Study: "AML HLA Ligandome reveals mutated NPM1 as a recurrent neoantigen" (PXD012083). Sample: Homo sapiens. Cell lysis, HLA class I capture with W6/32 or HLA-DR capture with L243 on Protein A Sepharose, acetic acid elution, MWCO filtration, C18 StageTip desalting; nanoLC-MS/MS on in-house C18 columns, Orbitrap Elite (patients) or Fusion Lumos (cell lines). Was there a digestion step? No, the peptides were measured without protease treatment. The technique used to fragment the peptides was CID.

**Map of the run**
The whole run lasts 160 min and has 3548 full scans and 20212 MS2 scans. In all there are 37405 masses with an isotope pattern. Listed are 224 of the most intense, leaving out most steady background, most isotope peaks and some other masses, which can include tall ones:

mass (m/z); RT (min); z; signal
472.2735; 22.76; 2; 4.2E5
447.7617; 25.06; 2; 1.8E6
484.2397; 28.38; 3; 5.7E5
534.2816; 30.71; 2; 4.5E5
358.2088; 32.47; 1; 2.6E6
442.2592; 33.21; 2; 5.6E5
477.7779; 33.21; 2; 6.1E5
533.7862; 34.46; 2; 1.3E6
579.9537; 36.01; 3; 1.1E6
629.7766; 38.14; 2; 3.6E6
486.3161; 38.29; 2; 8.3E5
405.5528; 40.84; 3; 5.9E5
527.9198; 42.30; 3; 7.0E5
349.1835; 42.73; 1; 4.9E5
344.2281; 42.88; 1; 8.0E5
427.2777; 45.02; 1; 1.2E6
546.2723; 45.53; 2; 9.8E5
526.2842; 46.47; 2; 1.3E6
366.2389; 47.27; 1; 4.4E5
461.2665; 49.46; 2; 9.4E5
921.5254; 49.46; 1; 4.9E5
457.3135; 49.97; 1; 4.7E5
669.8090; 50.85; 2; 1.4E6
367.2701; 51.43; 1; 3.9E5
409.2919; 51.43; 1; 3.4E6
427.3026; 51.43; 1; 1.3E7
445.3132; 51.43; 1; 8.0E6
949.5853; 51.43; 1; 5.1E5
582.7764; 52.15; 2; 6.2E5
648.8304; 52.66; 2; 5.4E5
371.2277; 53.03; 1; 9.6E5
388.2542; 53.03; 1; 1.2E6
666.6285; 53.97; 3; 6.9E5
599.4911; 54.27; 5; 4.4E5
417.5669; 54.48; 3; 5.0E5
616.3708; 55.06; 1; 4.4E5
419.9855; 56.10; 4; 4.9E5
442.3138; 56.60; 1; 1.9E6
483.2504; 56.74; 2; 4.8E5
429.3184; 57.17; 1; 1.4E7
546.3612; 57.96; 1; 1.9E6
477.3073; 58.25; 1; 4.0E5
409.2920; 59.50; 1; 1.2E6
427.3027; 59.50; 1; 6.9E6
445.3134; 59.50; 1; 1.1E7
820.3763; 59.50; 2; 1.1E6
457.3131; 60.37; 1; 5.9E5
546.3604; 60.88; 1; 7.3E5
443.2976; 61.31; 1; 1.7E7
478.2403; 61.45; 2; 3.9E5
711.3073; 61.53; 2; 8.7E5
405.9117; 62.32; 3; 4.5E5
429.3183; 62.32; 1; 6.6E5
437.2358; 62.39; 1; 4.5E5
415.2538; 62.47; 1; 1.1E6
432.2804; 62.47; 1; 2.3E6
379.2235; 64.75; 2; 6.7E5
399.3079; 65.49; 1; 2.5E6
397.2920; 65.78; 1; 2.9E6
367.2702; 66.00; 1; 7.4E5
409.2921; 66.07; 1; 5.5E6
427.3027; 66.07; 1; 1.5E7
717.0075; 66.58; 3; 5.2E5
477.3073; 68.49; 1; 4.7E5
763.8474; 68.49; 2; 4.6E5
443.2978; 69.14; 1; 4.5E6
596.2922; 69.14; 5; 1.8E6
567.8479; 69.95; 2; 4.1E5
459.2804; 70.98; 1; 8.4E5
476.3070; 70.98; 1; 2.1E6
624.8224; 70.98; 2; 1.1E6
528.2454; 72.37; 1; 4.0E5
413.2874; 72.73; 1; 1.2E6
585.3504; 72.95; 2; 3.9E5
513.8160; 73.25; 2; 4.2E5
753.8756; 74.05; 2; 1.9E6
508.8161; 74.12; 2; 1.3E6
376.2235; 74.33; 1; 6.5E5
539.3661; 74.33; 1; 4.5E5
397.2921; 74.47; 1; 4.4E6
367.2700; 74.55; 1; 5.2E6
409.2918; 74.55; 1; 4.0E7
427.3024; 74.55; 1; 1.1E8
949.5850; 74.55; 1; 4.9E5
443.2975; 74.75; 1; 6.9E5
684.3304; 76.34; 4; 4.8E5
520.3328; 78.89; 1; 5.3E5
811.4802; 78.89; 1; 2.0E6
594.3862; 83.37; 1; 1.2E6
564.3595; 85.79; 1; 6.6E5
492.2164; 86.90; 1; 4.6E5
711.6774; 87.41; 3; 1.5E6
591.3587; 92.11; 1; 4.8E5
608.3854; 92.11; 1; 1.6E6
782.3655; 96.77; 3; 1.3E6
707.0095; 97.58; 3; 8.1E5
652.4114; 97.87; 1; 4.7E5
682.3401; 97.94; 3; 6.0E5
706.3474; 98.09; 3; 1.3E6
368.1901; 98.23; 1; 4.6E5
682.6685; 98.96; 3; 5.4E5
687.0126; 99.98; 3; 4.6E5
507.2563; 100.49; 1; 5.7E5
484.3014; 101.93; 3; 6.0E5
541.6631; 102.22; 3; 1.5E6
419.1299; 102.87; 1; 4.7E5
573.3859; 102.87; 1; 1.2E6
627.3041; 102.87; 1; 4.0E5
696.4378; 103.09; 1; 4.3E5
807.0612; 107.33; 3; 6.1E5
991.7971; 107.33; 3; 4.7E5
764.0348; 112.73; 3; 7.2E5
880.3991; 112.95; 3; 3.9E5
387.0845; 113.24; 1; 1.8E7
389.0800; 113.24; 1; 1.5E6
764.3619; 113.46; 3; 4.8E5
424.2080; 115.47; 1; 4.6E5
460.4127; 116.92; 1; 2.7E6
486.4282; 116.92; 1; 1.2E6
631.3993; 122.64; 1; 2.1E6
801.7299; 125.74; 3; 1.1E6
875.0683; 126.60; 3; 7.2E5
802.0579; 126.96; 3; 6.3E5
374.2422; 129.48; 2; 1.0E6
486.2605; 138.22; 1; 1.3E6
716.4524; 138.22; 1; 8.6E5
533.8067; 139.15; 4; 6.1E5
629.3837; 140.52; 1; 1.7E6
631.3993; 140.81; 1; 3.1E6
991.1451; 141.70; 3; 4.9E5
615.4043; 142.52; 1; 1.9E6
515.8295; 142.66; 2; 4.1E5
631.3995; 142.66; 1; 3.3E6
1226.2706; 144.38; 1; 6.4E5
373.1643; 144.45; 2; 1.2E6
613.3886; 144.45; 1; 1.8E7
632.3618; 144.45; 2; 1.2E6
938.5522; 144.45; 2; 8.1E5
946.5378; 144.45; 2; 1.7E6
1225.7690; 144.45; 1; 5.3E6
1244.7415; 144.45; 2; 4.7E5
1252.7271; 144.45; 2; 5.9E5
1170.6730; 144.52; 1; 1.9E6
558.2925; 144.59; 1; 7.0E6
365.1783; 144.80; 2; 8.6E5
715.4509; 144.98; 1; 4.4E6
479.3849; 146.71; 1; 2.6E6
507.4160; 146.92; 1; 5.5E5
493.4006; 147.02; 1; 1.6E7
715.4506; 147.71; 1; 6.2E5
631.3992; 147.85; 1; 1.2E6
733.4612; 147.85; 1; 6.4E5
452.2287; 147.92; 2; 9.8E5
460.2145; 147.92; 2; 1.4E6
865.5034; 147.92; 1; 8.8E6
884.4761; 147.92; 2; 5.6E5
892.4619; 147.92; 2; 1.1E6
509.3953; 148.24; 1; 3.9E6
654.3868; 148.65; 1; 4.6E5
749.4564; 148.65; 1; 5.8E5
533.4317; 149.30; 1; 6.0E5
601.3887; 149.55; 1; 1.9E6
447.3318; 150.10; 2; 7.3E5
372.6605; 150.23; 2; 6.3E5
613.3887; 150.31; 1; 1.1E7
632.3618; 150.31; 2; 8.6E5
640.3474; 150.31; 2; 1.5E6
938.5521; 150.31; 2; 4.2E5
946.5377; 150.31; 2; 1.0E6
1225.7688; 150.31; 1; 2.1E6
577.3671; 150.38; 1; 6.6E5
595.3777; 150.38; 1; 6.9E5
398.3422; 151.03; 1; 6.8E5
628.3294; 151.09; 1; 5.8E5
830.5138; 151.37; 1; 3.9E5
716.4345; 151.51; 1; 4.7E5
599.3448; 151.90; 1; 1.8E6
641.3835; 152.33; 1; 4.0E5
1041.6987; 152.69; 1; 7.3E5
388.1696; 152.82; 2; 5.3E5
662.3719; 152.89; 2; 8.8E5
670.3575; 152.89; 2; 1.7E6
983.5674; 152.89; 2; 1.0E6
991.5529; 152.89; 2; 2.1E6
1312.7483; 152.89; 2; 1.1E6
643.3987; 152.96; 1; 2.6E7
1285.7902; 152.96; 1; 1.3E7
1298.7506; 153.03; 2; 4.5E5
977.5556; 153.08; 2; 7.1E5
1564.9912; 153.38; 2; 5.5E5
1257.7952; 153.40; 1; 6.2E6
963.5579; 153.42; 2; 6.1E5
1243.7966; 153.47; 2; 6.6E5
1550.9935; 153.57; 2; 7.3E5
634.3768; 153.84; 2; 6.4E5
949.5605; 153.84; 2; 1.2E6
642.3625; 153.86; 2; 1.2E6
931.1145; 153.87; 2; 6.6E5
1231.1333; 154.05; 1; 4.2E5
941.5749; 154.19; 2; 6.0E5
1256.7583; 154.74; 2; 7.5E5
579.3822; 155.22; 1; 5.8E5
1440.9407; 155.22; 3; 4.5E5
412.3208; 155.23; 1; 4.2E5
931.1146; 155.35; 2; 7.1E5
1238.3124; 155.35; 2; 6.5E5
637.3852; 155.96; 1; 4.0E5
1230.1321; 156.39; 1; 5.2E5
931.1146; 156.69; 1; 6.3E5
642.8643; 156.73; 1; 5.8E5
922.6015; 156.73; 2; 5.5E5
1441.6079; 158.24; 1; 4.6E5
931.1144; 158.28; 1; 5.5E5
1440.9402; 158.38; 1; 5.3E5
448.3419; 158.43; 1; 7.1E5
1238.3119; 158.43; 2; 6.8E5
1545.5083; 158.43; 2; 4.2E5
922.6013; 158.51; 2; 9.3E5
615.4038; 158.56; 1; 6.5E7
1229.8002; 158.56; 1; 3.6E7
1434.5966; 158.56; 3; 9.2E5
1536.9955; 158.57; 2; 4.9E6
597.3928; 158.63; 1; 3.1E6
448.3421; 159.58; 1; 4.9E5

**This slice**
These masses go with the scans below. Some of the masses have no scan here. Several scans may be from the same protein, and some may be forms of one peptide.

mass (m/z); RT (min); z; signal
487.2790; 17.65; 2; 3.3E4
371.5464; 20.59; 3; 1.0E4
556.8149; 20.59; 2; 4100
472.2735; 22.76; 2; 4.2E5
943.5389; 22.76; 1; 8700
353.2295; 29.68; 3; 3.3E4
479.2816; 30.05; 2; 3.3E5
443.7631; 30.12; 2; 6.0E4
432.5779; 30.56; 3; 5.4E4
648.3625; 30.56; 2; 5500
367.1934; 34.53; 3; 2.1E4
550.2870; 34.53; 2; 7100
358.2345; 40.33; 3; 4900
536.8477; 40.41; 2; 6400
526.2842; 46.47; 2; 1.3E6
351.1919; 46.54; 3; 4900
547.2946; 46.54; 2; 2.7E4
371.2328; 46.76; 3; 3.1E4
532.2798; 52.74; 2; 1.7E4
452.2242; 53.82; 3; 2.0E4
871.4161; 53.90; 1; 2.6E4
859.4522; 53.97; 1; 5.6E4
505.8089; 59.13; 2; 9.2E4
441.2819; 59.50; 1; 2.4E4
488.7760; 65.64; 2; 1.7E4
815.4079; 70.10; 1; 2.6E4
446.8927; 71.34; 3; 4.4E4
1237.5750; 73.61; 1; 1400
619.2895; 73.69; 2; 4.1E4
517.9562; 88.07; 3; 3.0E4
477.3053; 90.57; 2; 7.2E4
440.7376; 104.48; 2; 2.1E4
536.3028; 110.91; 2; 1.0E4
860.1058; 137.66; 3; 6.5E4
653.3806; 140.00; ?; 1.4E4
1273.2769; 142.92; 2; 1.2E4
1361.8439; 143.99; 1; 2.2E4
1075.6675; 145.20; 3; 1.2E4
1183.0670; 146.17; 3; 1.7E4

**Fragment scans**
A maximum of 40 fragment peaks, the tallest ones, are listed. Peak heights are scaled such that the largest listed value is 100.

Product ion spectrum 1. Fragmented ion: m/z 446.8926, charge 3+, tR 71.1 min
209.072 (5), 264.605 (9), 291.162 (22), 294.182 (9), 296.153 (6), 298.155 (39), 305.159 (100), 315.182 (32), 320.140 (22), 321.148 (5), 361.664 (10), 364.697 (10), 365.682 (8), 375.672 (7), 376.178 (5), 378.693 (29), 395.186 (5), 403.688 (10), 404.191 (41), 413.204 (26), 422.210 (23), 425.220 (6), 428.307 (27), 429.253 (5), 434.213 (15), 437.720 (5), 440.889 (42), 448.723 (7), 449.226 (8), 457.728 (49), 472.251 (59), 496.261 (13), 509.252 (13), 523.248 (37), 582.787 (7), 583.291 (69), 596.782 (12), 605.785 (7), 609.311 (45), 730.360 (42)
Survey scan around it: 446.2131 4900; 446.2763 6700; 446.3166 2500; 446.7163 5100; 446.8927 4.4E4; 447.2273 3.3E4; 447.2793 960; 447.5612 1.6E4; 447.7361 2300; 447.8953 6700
Fragment ions:
294.182  y2
425.220  y3
496.261  y4
583.291  y5
730.360  y6
365.682  y6++
434.213  y7++
472.251  b4
609.311  b5
305.159  b5++
378.693  b6++
422.210  b7++
457.728  b8++
523.248  b9++
596.782  b10++
296.153  b5-H2O++
413.204  b7-H2O++
448.723  b8-H2O++
440.889  parent-H2O+++
449.226  b8-H2O++ M+1
Proposed peptides:
- RVSEHFSAMFK, high, 99%

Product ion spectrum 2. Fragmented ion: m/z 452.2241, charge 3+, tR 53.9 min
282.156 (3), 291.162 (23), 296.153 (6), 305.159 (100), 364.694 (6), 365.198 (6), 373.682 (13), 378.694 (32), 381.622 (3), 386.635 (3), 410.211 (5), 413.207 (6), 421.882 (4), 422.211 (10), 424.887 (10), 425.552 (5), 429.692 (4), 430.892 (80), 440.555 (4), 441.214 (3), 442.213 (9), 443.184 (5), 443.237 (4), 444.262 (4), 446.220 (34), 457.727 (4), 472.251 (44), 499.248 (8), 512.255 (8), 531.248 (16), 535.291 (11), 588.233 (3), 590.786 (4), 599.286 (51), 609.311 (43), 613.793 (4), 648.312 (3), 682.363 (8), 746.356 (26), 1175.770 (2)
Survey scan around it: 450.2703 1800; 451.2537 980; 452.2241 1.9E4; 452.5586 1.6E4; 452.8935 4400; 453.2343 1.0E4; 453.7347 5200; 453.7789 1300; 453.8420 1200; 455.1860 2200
Relative to scan 1, the neutral mass is about 15.99 Da heavier. Recurring here: that scan's b4, b5, b5++, b6++, b7++ and b8++. Shifted by that mass, divided by the ion's charge: scan 1's b9++ to 531.248, y3 to 441.214, y4 to 512.255, y5 to 599.286, y6 to 746.356.
Fragment ions:
441.214  y3
512.255  y4
599.286  y5
746.356  y6
373.682  y6++
442.213  y7++
472.251  b4
609.311  b5
305.159  b5++
378.694  b6++
422.211  b7++
457.727  b8++
531.248  b9++
535.291  y5-CH4SO
410.211  y7-CH4SO++
296.153  b5-H2O++
413.207  b7-H2O++
430.892  parent-CH4SO+++
446.220  parent-H2O+++
Proposed peptides:
- RVSEHFSAM(+15.99)FK, high, 99%

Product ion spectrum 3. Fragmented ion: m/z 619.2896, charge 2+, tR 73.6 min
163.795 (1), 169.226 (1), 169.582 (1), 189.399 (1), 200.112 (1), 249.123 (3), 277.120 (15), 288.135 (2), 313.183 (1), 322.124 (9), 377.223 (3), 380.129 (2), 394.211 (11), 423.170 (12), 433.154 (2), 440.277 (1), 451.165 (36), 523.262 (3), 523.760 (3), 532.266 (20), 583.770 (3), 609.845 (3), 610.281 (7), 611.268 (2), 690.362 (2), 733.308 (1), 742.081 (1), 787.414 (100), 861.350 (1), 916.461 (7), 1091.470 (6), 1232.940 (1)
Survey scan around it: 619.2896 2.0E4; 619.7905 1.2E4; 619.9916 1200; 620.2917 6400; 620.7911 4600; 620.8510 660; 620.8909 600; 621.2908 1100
Fragment ions:
377.223  y3
690.362  y6
787.414  y7
394.211  y7++
916.461  y8
532.266  y9++
583.770  y10++
322.124  b3
451.165  b4
733.308  b7
861.350  b8
1091.470  b10
523.262  y9-H2O++
523.760  y9-NH3++
433.154  b4-H2O
423.170  a4
610.281  parent-H2O++
249.123  internal FE-CO
277.120  internal FE
380.129  internal CFE
Proposed peptides:
- ACFEPANQMVK, high, 99%

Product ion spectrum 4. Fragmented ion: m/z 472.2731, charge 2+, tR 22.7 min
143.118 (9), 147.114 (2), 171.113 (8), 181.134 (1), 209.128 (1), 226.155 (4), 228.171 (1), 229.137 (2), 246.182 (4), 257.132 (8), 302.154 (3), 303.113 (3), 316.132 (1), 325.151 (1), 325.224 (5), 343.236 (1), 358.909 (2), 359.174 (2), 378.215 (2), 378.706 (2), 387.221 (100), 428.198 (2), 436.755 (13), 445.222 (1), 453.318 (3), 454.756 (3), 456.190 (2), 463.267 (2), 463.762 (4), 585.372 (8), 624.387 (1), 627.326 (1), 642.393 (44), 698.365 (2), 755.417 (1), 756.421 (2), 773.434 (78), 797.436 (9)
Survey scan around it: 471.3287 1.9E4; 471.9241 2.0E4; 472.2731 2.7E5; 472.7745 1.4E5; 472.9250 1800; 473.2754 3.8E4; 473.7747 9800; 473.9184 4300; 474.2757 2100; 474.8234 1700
Fragment ions:
147.114  y1
246.182  y2
585.372  y5
642.393  y6
773.434  y7
387.221  y7++
436.755  y8++
171.113  b2
302.154  b3
359.174  b4
698.365  b7
797.436  b8
228.171  y2-H2O
453.318  y4-H2O
378.706  y7-NH3++
456.190  b5-NH3
143.118  a2
463.267  parent-H2O++
463.762  parent-NH3++
226.155  internal PK
303.113  internal MGN
325.224  internal PKV
Proposed peptides:
- AVMGNPKVK, high, 99%

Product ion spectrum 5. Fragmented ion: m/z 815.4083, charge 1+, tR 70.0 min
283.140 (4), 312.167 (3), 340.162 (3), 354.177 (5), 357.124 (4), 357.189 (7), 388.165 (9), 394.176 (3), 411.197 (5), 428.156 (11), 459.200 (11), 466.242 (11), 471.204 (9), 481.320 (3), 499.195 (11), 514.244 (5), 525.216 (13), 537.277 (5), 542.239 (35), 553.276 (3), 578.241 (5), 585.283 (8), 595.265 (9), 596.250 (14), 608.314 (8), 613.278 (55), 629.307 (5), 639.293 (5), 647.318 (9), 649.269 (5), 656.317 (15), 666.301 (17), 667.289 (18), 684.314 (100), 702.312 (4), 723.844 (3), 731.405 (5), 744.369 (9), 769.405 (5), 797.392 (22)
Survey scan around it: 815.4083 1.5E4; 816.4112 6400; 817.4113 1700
Fragment ions:
647.318  y7
744.369  y8
354.177  b4
411.197  b5
542.239  b6
613.278  b7
684.314  b8
394.176  b5-NH3
525.216  b6-NH3
595.265  b7-H2O
596.250  b7-NH3
666.301  b8-H2O
667.289  b8-NH3
514.244  a6
585.283  a7
656.317  a8
797.392  parent-H2O
283.140  internal PQG
340.162  internal PQGG
471.204  internal PQGGM
Proposed peptides:
- APQGGMAAL, fairly high, 95%
- NPQAMAAL, very low, 5%
Different peptides fit this precursor.

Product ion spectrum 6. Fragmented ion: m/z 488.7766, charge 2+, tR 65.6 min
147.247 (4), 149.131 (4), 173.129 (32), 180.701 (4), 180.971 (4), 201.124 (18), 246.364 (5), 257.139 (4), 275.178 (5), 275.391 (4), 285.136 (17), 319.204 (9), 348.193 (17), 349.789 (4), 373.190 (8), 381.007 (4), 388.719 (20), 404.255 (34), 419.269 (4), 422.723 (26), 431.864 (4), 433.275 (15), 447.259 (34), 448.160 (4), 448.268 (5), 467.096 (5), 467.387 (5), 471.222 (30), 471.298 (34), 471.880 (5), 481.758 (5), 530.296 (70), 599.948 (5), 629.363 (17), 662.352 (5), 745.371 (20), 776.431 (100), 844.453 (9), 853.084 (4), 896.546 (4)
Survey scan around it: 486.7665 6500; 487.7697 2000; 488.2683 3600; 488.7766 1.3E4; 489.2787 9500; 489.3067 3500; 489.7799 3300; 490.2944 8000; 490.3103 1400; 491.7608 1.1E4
Fragment ions: nothing assigned
Proposed peptides: not identified

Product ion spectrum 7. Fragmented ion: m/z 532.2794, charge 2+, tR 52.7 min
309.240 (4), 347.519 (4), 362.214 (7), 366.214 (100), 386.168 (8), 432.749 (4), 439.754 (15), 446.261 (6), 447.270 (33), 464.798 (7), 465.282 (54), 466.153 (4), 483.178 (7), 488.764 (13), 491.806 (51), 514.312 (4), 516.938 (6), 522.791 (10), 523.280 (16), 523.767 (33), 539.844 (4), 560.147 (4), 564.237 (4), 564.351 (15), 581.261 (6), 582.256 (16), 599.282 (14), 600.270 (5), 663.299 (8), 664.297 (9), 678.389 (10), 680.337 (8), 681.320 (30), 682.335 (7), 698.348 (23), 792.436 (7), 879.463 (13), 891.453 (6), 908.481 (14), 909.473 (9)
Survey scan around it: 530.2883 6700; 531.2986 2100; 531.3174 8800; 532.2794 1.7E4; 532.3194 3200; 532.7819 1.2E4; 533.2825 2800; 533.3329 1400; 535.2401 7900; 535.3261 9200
Fragment ions:
366.214  y3
465.282  y4
564.351  y5
678.389  y6
792.436  y7
879.463  y8
488.764  y9++
386.168  b4
599.282  b6
698.348  b7
908.481  b9
447.270  y4-H2O
483.178  b5-NH3
582.256  b6-NH3
680.337  b7-H2O
681.320  b7-NH3
891.453  b9-NH3
523.280  parent-H2O++
523.767  parent-NH3++
Proposed peptides:
- SPSNNVVPIH, high, 99%

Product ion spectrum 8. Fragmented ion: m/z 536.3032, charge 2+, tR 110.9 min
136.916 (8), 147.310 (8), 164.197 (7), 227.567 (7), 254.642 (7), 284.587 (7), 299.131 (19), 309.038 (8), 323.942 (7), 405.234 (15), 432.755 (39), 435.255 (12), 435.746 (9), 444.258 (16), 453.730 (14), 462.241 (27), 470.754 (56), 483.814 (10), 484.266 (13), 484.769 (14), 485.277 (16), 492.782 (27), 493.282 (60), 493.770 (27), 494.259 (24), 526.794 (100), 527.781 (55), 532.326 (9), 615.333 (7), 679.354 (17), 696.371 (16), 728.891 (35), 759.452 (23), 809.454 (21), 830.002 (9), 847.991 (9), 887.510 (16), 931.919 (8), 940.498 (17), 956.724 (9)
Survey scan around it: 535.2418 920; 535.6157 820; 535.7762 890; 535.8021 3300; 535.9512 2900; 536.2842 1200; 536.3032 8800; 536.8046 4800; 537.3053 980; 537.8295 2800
Fragment ions:
532.326  y4
759.452  y6
887.510  y7
444.258  y7++
492.782  y8++
696.371  b6
809.454  b7
405.234  b7++
940.498  b8
470.754  b8++
435.746  y7-NH3++
484.266  y8-NH3++
679.354  b6-NH3
462.241  b8-NH3++
527.781  parent-NH3++
484.769  y8-NH3++ M+1
Proposed peptides:
- SPQNLRLML, high, 99%

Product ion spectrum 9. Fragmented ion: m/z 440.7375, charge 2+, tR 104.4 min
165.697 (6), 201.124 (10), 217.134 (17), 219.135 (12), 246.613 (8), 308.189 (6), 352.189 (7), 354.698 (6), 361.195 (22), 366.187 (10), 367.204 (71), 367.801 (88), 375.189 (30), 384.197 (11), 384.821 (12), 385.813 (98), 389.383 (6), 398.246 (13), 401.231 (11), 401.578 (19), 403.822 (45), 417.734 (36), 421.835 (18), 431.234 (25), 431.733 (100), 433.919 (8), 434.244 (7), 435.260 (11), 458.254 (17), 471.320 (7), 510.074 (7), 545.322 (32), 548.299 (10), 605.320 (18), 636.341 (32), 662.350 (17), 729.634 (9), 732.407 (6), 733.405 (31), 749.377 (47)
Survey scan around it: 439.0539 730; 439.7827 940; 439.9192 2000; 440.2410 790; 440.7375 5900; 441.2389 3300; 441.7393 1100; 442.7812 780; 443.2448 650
Fragment ions:
219.135  y2
636.341  y6
733.405  y7
367.204  y7++
401.231  b3
548.299  b4
605.320  b5
662.350  b6
749.377  b7
375.189  b7++
201.124  y2-H2O
384.197  b3-NH3
366.187  b7-H2O++
217.134  a2
431.733  parent-H2O++
458.254  internal PRFG
Proposed peptides:
- FPRFGGSL, high, 99%

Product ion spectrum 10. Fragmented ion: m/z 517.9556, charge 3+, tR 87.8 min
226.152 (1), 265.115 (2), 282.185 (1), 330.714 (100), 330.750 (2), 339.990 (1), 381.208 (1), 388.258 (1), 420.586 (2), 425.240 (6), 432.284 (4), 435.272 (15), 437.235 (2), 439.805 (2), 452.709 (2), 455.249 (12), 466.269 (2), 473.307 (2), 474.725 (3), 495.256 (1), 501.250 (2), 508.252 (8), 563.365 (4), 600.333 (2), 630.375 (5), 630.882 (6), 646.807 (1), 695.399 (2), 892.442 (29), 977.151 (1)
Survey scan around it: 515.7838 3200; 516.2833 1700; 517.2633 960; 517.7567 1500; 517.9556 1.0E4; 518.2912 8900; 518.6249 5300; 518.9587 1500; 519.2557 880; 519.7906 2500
Fragment ions:
435.272  y3
563.365  y4
282.185  y4++
330.714  y5++
466.269  y8++
630.375  y11++
420.586  y11+++
892.442  b8
495.256  b9++
265.115  a2
630.882  y11++ M+1
Proposed peptides:
- YESLKGVDPKFLR, fairly high, 90%

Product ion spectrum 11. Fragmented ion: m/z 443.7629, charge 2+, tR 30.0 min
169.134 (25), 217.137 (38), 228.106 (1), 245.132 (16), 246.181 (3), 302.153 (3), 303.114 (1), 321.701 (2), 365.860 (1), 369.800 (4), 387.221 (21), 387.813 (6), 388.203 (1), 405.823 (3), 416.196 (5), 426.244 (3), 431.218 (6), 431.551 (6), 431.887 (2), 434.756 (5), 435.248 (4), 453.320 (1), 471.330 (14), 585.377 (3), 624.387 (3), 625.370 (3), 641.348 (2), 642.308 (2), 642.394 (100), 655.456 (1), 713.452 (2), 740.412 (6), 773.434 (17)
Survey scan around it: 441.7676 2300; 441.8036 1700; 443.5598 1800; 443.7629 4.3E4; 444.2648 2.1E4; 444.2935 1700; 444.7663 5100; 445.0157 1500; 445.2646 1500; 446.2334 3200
Fragment ions:
246.181  y2
471.330  y4
585.377  y5
642.394  y6
321.701  y6++
773.434  y7
387.221  y7++
245.132  b2
302.153  b3
416.196  b4
641.348  b6
740.412  b7
453.320  y4-H2O
625.370  y6-NH3
217.137  a2
388.203  a4
434.756  parent-H2O++
435.248  parent-NH3++
303.114  internal MGN
Proposed peptides:
- IMGNPKVK, high, 99%

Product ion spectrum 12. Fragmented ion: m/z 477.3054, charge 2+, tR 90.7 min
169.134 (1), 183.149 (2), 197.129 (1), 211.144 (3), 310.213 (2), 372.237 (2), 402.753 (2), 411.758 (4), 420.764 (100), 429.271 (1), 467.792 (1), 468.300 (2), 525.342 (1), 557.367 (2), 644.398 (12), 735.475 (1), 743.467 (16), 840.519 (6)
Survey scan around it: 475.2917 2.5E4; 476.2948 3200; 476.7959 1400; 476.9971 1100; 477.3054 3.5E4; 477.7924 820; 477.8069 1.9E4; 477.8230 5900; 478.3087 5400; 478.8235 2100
Fragment ions:
429.271  y4
557.367  y5
644.398  y6
743.467  y7
372.237  y7++
840.519  y8
420.764  y8++
211.144  b2
310.213  b3
525.342  b5
735.475  b7
411.758  b8++
402.753  b8-H2O++
183.149  a2
468.300  parent-H2O++
169.134  internal PV-CO
197.129  internal PV
Proposed peptides:
- IPVSKPLSL, high, 99%

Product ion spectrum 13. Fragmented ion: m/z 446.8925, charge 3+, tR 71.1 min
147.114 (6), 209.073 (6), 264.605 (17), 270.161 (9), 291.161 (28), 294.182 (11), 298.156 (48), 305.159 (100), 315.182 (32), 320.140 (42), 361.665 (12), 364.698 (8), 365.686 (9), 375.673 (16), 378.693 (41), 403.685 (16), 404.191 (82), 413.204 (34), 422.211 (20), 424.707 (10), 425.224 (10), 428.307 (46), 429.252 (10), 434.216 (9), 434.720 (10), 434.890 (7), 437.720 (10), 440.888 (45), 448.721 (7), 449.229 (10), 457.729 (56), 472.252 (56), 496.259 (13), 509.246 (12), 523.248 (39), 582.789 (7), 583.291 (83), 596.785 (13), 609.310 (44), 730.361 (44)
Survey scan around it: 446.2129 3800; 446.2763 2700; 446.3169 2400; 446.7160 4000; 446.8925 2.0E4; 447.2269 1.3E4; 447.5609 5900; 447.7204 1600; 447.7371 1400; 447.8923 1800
Same precursor as scan 1 and at about the same time. Shared peaks include scan 1's b10++, y2, y3, y4, y5, y6, y6++ and y7++.
Fragment ions:
147.114  y1
294.182  y2
425.224  y3
496.259  y4
583.291  y5
730.361  y6
365.686  y6++
434.216  y7++
472.252  b4
609.310  b5
305.159  b5++
378.693  b6++
422.211  b7++
457.729  b8++
523.248  b9++
596.785  b10++
413.204  b7-H2O++
448.721  b8-H2O++
440.888  parent-H2O+++
434.720  y7++ M+1
Proposed peptides:
- RVSEHFSAMFK, high, 99%

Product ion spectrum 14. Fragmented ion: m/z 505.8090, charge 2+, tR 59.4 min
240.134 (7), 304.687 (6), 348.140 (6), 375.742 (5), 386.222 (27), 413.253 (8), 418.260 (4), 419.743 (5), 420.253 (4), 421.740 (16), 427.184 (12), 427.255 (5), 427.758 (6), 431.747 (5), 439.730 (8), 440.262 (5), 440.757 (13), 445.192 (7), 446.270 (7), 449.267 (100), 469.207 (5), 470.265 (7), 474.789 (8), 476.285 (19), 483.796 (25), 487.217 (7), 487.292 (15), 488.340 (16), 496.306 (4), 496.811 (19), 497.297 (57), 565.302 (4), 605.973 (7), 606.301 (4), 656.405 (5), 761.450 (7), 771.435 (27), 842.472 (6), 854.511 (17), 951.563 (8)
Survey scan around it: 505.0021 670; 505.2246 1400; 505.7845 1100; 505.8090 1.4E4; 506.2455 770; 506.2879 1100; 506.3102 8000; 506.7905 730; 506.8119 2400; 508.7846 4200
Fragment ions:
656.405  y6
854.511  y8
427.758  y8++
304.687  b5++
440.262  b8++
761.450  b7-NH3
431.747  b8-NH3++
496.811  parent-H2O++
497.297  parent-NH3++
Proposed peptides:
- RPTPRGITL, high, 98%

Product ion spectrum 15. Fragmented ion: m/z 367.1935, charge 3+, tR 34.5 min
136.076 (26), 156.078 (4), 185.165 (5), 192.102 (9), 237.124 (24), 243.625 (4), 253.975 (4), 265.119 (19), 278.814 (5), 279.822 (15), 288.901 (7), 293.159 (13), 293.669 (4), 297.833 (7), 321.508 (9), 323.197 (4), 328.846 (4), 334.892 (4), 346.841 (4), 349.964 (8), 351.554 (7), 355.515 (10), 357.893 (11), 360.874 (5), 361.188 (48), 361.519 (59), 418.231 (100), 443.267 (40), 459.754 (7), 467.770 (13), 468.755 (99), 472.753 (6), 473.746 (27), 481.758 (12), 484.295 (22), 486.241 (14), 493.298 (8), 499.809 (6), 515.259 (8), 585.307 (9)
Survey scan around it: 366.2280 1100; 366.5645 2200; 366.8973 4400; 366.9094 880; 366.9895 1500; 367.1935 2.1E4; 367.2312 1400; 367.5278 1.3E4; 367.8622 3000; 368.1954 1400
Fragment ions:
156.078  y1
486.241  y4
243.625  y4++
585.307  y5
293.159  y5++
418.231  y7++
468.755  y8++
265.119  b2
515.259  b4
472.753  b8++
459.754  y8-H2O++
237.124  a2
361.188  parent-H2O+++
361.519  parent-NH3+++
136.076  immonium Y
Proposed peptides:
- YTLHVSSRH, high, 99%

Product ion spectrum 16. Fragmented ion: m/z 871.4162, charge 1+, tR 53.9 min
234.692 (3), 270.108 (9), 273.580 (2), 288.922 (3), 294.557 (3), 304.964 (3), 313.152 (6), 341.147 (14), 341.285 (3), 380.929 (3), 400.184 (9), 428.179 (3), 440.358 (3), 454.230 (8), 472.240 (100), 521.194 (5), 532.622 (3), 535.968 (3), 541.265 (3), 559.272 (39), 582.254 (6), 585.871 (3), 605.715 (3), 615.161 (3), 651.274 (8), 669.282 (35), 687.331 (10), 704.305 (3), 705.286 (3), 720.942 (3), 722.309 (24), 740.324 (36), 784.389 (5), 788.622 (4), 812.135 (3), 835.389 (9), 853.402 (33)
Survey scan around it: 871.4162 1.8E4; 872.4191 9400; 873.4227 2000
Fragment ions:
472.240  y5
559.272  y6
687.331  y7
784.389  y8
313.152  b3
400.184  b4
669.282  b7
740.324  b8
454.230  y5-H2O
541.265  y6-H2O
651.274  b7-H2O
722.309  b8-H2O
853.402  parent-H2O
270.108  internal PGD
341.147  internal PGDA
582.254  internal PQSPGD
Proposed peptides:
- SPQSPGDAL, high, 99%

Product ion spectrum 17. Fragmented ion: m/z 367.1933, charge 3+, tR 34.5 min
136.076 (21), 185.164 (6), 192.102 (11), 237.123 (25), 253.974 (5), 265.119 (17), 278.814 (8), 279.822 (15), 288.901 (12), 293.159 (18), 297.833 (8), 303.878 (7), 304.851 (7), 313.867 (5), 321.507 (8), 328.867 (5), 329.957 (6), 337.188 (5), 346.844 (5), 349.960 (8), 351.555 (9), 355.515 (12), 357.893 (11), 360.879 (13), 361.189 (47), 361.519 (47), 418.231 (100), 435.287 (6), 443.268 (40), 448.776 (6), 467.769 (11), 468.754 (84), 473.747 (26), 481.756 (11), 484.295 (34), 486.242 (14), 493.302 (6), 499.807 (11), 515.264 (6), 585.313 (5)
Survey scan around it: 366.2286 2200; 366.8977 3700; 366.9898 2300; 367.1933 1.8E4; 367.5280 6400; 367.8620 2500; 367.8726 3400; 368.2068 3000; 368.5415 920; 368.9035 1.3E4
Same precursor as scan 15 and at about the same time. The peaks in common include scan 15's b2, b4, y4, y5, y5++, y7++ and y8++.
Fragment ions:
486.242  y4
585.313  y5
293.159  y5++
418.231  y7++
468.754  y8++
265.119  b2
515.264  b4
237.123  a2
361.189  parent-H2O+++
361.519  parent-NH3+++
136.076  immonium Y
Proposed peptides:
- YTLHVSSRH, high, 99%

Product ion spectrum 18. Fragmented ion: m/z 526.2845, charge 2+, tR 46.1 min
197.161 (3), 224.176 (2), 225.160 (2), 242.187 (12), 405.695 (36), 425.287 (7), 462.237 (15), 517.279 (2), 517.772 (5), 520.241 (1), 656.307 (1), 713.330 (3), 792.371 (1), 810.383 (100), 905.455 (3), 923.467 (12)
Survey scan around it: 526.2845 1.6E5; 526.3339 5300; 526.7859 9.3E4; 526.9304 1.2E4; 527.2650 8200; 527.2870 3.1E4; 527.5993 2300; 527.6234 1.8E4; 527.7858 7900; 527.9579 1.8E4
Fragment ions:
656.307  y6
713.330  y7
810.383  y8
405.695  y8++
923.467  y9
462.237  y9++
242.187  b2
905.455  b9
792.371  y8-H2O
224.176  b2-H2O
225.160  b2-NH3
517.279  parent-H2O++
517.772  parent-NH3++
Proposed peptides:
- KLPGGSYMAK, fairly high, 95%

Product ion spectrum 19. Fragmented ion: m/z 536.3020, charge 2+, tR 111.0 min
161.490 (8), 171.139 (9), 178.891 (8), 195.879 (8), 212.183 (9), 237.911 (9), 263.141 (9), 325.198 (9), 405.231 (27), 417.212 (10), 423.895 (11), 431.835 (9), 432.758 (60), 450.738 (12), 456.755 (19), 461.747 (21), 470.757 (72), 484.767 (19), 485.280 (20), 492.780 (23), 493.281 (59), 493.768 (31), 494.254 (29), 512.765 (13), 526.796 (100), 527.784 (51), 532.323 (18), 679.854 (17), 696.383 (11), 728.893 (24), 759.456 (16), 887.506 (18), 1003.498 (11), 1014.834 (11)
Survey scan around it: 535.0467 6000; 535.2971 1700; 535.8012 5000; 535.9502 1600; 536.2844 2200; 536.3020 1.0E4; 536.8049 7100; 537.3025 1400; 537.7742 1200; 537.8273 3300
Same precursor as scan 8 and at about the same time. Shared peaks include that scan's b6, b7++, b8++, y4, y6, y7 and y8++.
Fragment ions:
263.141  y2
532.323  y4
759.456  y6
887.506  y7
492.780  y8++
696.383  b6
405.231  b7++
470.757  b8++
461.747  b8-H2O++
527.784  parent-NH3++
Proposed peptides:
- SPQNLRLML, high, 99%

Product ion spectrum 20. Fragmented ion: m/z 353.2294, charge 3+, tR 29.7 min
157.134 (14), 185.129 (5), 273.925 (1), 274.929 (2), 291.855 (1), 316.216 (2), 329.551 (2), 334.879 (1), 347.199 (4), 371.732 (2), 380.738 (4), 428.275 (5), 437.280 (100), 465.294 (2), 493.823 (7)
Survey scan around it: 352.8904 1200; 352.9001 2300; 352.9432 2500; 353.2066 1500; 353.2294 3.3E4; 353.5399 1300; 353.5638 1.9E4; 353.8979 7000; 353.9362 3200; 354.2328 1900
Fragment ions:
316.216  y5++
380.738  y6++
437.280  y7++
291.855  y7+++
493.823  y8++
329.551  y8+++
185.129  b2
371.732  y6-H2O++
428.275  y7-H2O++
157.134  a2
Proposed peptides:
- AILEKSRLK, medium, 75%
- ALLELSKKR, very low, 25%
Different peptides fit this precursor.

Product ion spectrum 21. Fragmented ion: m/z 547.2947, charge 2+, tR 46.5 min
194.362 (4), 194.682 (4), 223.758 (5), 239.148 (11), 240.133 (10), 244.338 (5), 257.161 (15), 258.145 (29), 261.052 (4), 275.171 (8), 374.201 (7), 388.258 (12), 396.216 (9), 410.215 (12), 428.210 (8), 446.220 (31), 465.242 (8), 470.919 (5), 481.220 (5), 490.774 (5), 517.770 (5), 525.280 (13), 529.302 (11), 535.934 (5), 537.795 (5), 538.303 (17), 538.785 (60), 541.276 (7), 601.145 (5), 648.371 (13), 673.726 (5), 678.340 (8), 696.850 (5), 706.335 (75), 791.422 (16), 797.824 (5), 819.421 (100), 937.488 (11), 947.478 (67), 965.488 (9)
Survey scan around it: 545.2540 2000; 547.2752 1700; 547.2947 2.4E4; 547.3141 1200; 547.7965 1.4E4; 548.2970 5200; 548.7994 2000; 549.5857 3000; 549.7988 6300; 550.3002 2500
Fragment ions:
275.171  y2
388.258  y3
648.371  y5
937.488  y8
446.220  b4
706.335  b6
819.421  b7
410.215  b7++
947.478  b8
257.161  y2-H2O
258.145  y2-NH3
428.210  b4-H2O
465.242  b8-H2O++
678.340  a6
791.422  a7
538.785  parent-NH3++
Proposed peptides:
- RMGTPYLQK, high, 99%

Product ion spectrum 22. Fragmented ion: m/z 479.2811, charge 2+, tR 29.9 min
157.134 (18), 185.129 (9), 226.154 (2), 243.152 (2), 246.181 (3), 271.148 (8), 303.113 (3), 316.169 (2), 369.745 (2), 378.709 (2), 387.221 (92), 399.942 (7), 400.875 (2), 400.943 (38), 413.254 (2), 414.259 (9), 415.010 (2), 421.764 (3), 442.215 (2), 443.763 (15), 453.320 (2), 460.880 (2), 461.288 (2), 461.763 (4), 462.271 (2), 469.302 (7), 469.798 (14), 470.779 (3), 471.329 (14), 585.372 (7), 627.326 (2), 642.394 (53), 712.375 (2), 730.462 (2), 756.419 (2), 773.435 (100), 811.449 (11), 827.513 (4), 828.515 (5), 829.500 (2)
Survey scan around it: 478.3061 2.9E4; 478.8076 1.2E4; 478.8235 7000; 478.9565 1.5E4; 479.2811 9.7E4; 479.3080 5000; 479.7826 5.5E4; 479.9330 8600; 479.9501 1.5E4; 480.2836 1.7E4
Relative to scan 11, this peptide measures about 71.04 Da heavier. Shared peaks include that scan's y2, y4, y5, y6, y7 and y7++. Moved by the same mass: scan 11's b2 to 316.169 (b3 here), b6 to 712.375 (b7 here), b7 to 811.449 (b8 here).
Fragment ions:
246.181  y2
471.329  y4
585.372  y5
642.394  y6
773.435  y7
387.221  y7++
443.763  y8++
185.129  b2
316.169  b3
712.375  b7
811.449  b8
453.320  y4-H2O
378.709  y7-NH3++
157.134  a2
226.154  internal PK
303.113  internal MGN
Proposed peptides:
- AIMGNPKVK, high, 99%

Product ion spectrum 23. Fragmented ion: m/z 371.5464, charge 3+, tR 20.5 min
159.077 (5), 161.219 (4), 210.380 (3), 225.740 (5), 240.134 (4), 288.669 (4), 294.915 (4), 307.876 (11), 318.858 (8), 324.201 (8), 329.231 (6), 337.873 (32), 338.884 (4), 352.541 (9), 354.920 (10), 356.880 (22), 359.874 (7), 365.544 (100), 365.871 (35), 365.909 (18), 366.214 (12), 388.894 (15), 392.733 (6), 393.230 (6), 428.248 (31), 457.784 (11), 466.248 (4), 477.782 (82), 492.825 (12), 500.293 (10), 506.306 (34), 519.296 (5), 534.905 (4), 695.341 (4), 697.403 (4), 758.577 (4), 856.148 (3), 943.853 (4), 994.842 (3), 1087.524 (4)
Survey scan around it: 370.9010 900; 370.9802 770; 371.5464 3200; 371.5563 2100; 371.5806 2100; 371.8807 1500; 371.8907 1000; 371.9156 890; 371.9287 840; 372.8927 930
Fragment ions:
519.296  y4
324.201  y5++
392.733  y6++
428.248  y7++
477.782  y8++
318.858  y8+++
352.541  y9+++
159.077  b2
466.248  b5
240.134  b3-H2O
288.669  b6-H2O++
365.544  parent-H2O+++
365.871  parent-NH3+++
Proposed peptides:
- GTVAHKIMQK, high, 99%

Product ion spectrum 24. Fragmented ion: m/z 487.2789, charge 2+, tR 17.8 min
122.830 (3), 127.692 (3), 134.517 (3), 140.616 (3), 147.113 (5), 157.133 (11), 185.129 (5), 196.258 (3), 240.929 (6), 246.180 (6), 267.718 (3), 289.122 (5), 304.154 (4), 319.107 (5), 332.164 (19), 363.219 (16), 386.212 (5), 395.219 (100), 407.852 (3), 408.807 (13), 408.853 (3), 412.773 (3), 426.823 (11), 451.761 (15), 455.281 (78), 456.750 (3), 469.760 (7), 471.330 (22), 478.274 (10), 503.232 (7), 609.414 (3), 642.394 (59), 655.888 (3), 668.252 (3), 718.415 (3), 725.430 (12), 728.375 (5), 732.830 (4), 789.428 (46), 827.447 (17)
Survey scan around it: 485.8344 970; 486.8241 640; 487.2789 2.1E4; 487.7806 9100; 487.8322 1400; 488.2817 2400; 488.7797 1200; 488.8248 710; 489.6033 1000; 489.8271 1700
Relative to scan 22, this peptide measures about 16.00 Da heavier. The peaks in common include that scan's b2, y2, y4 and y6. Moved by the same mass, divided by the ion's charge: scan 22's b3 to 332.164, b7 to 728.375, b8 to 827.447, y7 to 789.428, y7++ to 395.219.
Fragment ions:
147.113  y1
246.180  y2
471.330  y4
642.394  y6
789.428  y7
395.219  y7++
451.761  y8++
185.129  b2
332.164  b3
503.232  b5
728.375  b7
827.447  b8
725.430  y7-CH4SO
363.219  y7-CH4SO++
157.133  a2
455.281  parent-CH4SO++
478.274  parent-H2O++
319.107  internal M(+15.99)GN
Proposed peptides:
- AIM(+15.99)GNPKVK, high, 99%

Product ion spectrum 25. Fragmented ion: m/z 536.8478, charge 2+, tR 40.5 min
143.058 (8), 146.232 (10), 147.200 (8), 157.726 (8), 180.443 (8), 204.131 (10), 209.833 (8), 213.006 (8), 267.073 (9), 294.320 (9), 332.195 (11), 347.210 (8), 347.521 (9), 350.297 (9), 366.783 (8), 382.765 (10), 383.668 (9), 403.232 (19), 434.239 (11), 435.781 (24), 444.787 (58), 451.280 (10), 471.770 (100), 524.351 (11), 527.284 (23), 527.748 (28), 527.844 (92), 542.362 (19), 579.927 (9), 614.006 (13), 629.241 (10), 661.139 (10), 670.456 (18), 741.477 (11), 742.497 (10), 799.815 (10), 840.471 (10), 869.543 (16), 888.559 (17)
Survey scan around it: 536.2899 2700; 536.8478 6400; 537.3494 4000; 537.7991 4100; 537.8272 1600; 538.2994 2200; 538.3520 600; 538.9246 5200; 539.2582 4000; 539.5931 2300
Fragment ions:
204.131  y2
542.362  y5
670.456  y6
888.559  y8
444.787  y8++
332.195  b3
403.232  b4
527.844  parent-H2O++
Proposed peptides:
- ALFAKPLKGK, high, 99%

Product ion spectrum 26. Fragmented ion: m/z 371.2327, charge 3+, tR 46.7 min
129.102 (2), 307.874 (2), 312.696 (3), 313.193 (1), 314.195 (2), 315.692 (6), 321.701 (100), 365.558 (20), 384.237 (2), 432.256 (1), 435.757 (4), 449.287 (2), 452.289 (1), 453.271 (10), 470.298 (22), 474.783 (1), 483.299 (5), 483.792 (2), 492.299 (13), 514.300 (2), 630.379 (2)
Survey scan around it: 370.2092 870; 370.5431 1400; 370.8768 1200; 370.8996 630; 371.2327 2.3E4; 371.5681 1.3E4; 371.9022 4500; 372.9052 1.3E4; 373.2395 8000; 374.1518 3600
Fragment ions:
432.256  y3
321.701  y5++
435.757  y7++
492.299  y8++
470.298  b4
129.102  y1-H2O
312.696  y5-H2O++
452.289  b4-H2O
453.271  b4-NH3
474.783  b8-NH3++
365.558  parent-NH3+++
Proposed peptides:
- KLLDPIREK, high, 99%

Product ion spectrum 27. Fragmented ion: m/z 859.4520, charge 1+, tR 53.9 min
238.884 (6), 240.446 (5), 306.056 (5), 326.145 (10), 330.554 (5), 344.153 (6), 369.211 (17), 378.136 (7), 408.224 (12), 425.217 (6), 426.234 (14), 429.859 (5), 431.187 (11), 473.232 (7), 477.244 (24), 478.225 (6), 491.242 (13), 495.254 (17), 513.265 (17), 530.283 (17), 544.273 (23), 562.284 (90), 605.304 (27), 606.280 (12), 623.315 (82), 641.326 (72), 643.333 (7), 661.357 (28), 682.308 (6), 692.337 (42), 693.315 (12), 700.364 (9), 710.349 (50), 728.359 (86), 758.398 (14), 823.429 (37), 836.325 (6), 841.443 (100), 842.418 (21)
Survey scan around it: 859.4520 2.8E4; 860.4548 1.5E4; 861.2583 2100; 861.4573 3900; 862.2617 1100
Fragment ions:
491.242  y5
562.284  y6
661.357  y7
758.398  y8
369.211  b4
426.234  b5
513.265  b6
641.326  b7
728.359  b8
473.232  y5-H2O
544.273  y6-H2O
643.333  y7-H2O
408.224  b5-H2O
495.254  b6-H2O
623.315  b7-H2O
710.349  b8-H2O
700.364  a8
841.443  parent-H2O
842.418  parent-NH3
Proposed peptides:
- TPVAGSQSL, high, 99%

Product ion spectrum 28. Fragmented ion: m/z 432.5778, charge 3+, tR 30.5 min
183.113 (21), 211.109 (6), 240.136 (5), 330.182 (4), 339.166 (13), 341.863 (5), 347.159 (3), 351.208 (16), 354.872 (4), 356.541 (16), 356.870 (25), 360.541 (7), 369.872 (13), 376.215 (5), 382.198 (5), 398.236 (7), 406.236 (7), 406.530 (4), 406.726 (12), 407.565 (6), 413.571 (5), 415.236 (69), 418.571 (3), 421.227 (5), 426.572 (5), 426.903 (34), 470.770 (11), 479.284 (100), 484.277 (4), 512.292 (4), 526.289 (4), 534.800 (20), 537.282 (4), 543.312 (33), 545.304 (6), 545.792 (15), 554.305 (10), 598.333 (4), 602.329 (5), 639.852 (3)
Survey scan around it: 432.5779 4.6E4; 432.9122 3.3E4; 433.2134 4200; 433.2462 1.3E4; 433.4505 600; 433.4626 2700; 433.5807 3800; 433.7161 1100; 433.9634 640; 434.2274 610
Fragment ions:
545.304  y5
351.208  y6++
415.236  y7++
479.284  y8++
543.312  y9++
211.109  b2
339.166  b3
376.215  b6++
554.305  b9++
406.726  y7-NH3++
470.770  y8-NH3++
534.800  y9-NH3++
545.792  b9-NH3++
602.329  b10-NH3++
183.113  a2
426.572  parent-H2O+++
426.903  parent-NH3+++
Proposed peptides:
- (-17.03)-QVQKQRARELG, high, 99%

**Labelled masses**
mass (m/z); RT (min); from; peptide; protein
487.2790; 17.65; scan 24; AIM(+15.99)GNPKVK; HBG2 (or a close relative)
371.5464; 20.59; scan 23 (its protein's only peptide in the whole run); GTVAHKIMQK; RBM17 (rests on one peptide)
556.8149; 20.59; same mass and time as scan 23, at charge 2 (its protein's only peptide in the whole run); GTVAHKIMQK; RBM17 (rests on one peptide)
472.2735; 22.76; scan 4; AVMGNPKVK; HBD (or a close relative)
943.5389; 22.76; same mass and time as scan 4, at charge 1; AVMGNPKVK; HBD (or a close relative)
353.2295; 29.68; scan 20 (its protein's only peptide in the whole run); AILEKSRLK (uncertain); PRPF6, if the peptide is right (rests on one peptide)
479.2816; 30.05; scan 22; AIMGNPKVK; HBG2 (or a close relative)
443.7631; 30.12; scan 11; IMGNPKVK; HBG2 (or a close relative)
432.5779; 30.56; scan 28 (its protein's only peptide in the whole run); (-17.03)-QVQKQRARELG; CAPN1 (rests on one peptide)
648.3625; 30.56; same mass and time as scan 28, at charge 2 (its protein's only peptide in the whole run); (-17.03)-QVQKQRARELG; CAPN1 (rests on one peptide)
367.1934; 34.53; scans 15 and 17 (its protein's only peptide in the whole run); YTLHVSSRH; CLN6 (rests on one peptide)
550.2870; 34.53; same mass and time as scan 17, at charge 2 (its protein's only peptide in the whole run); YTLHVSSRH; CLN6 (rests on one peptide)
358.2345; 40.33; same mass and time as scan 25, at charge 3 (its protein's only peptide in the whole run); ALFAKPLKGK; SDE2 (rests on one peptide)
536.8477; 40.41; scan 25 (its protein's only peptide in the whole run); ALFAKPLKGK; SDE2 (rests on one peptide)
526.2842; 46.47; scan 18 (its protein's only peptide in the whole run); KLPGGSYMAK; HLA-DRB5 (rests on one peptide)
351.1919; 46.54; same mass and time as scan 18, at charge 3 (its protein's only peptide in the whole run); KLPGGSYMAK; HLA-DRB5 (rests on one peptide)
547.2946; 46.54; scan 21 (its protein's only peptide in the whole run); RMGTPYLQK; DNM1 (rests on one peptide)
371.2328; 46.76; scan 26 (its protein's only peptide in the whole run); KLLDPIREK; YARS1 (rests on one peptide)
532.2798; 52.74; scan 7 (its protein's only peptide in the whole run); SPSNNVVPIH; RAB11A (rests on one peptide)
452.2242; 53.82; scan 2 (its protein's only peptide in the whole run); RVSEHFSAM(+15.99)FK; TUBB1 (rests on one peptide)
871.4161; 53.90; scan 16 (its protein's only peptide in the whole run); SPQSPGDAL; ZFR (rests on one peptide)
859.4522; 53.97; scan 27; TPVAGSQSL; SRRM2
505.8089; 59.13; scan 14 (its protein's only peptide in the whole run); RPTPRGITL; SNX20 (rests on one peptide)
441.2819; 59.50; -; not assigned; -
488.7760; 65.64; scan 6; not assigned; -
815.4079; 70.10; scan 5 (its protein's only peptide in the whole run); APQGGMAAL; ADD1 (rests on one peptide)
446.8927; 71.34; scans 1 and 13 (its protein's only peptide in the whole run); RVSEHFSAMFK; TUBB1 (rests on one peptide)
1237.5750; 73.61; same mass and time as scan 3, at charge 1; ACFEPANQMVK; TUBA1B (or a close relative)
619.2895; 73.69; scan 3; ACFEPANQMVK; TUBA1B (or a close relative)
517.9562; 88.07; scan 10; YESLKGVDPKFLR; RPL29
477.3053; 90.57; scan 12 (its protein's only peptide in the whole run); IPVSKPLSL; NFE2 (rests on one peptide)
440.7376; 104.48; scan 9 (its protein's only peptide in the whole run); FPRFGGSL; NRROS (rests on one peptide)
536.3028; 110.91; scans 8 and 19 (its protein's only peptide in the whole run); SPQNLRLML; PKHD1L1 (rests on one peptide)
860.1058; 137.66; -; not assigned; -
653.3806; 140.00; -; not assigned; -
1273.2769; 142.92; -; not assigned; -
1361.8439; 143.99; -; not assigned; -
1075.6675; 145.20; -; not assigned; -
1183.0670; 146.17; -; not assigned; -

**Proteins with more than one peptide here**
- Scans 11, 22 and 24: 2 peptides of Hemoglobin subunit gamma-2 (HBG2, P69892). These scans cover residues 54-62 of its 147 residues. Each could also come from a close relative.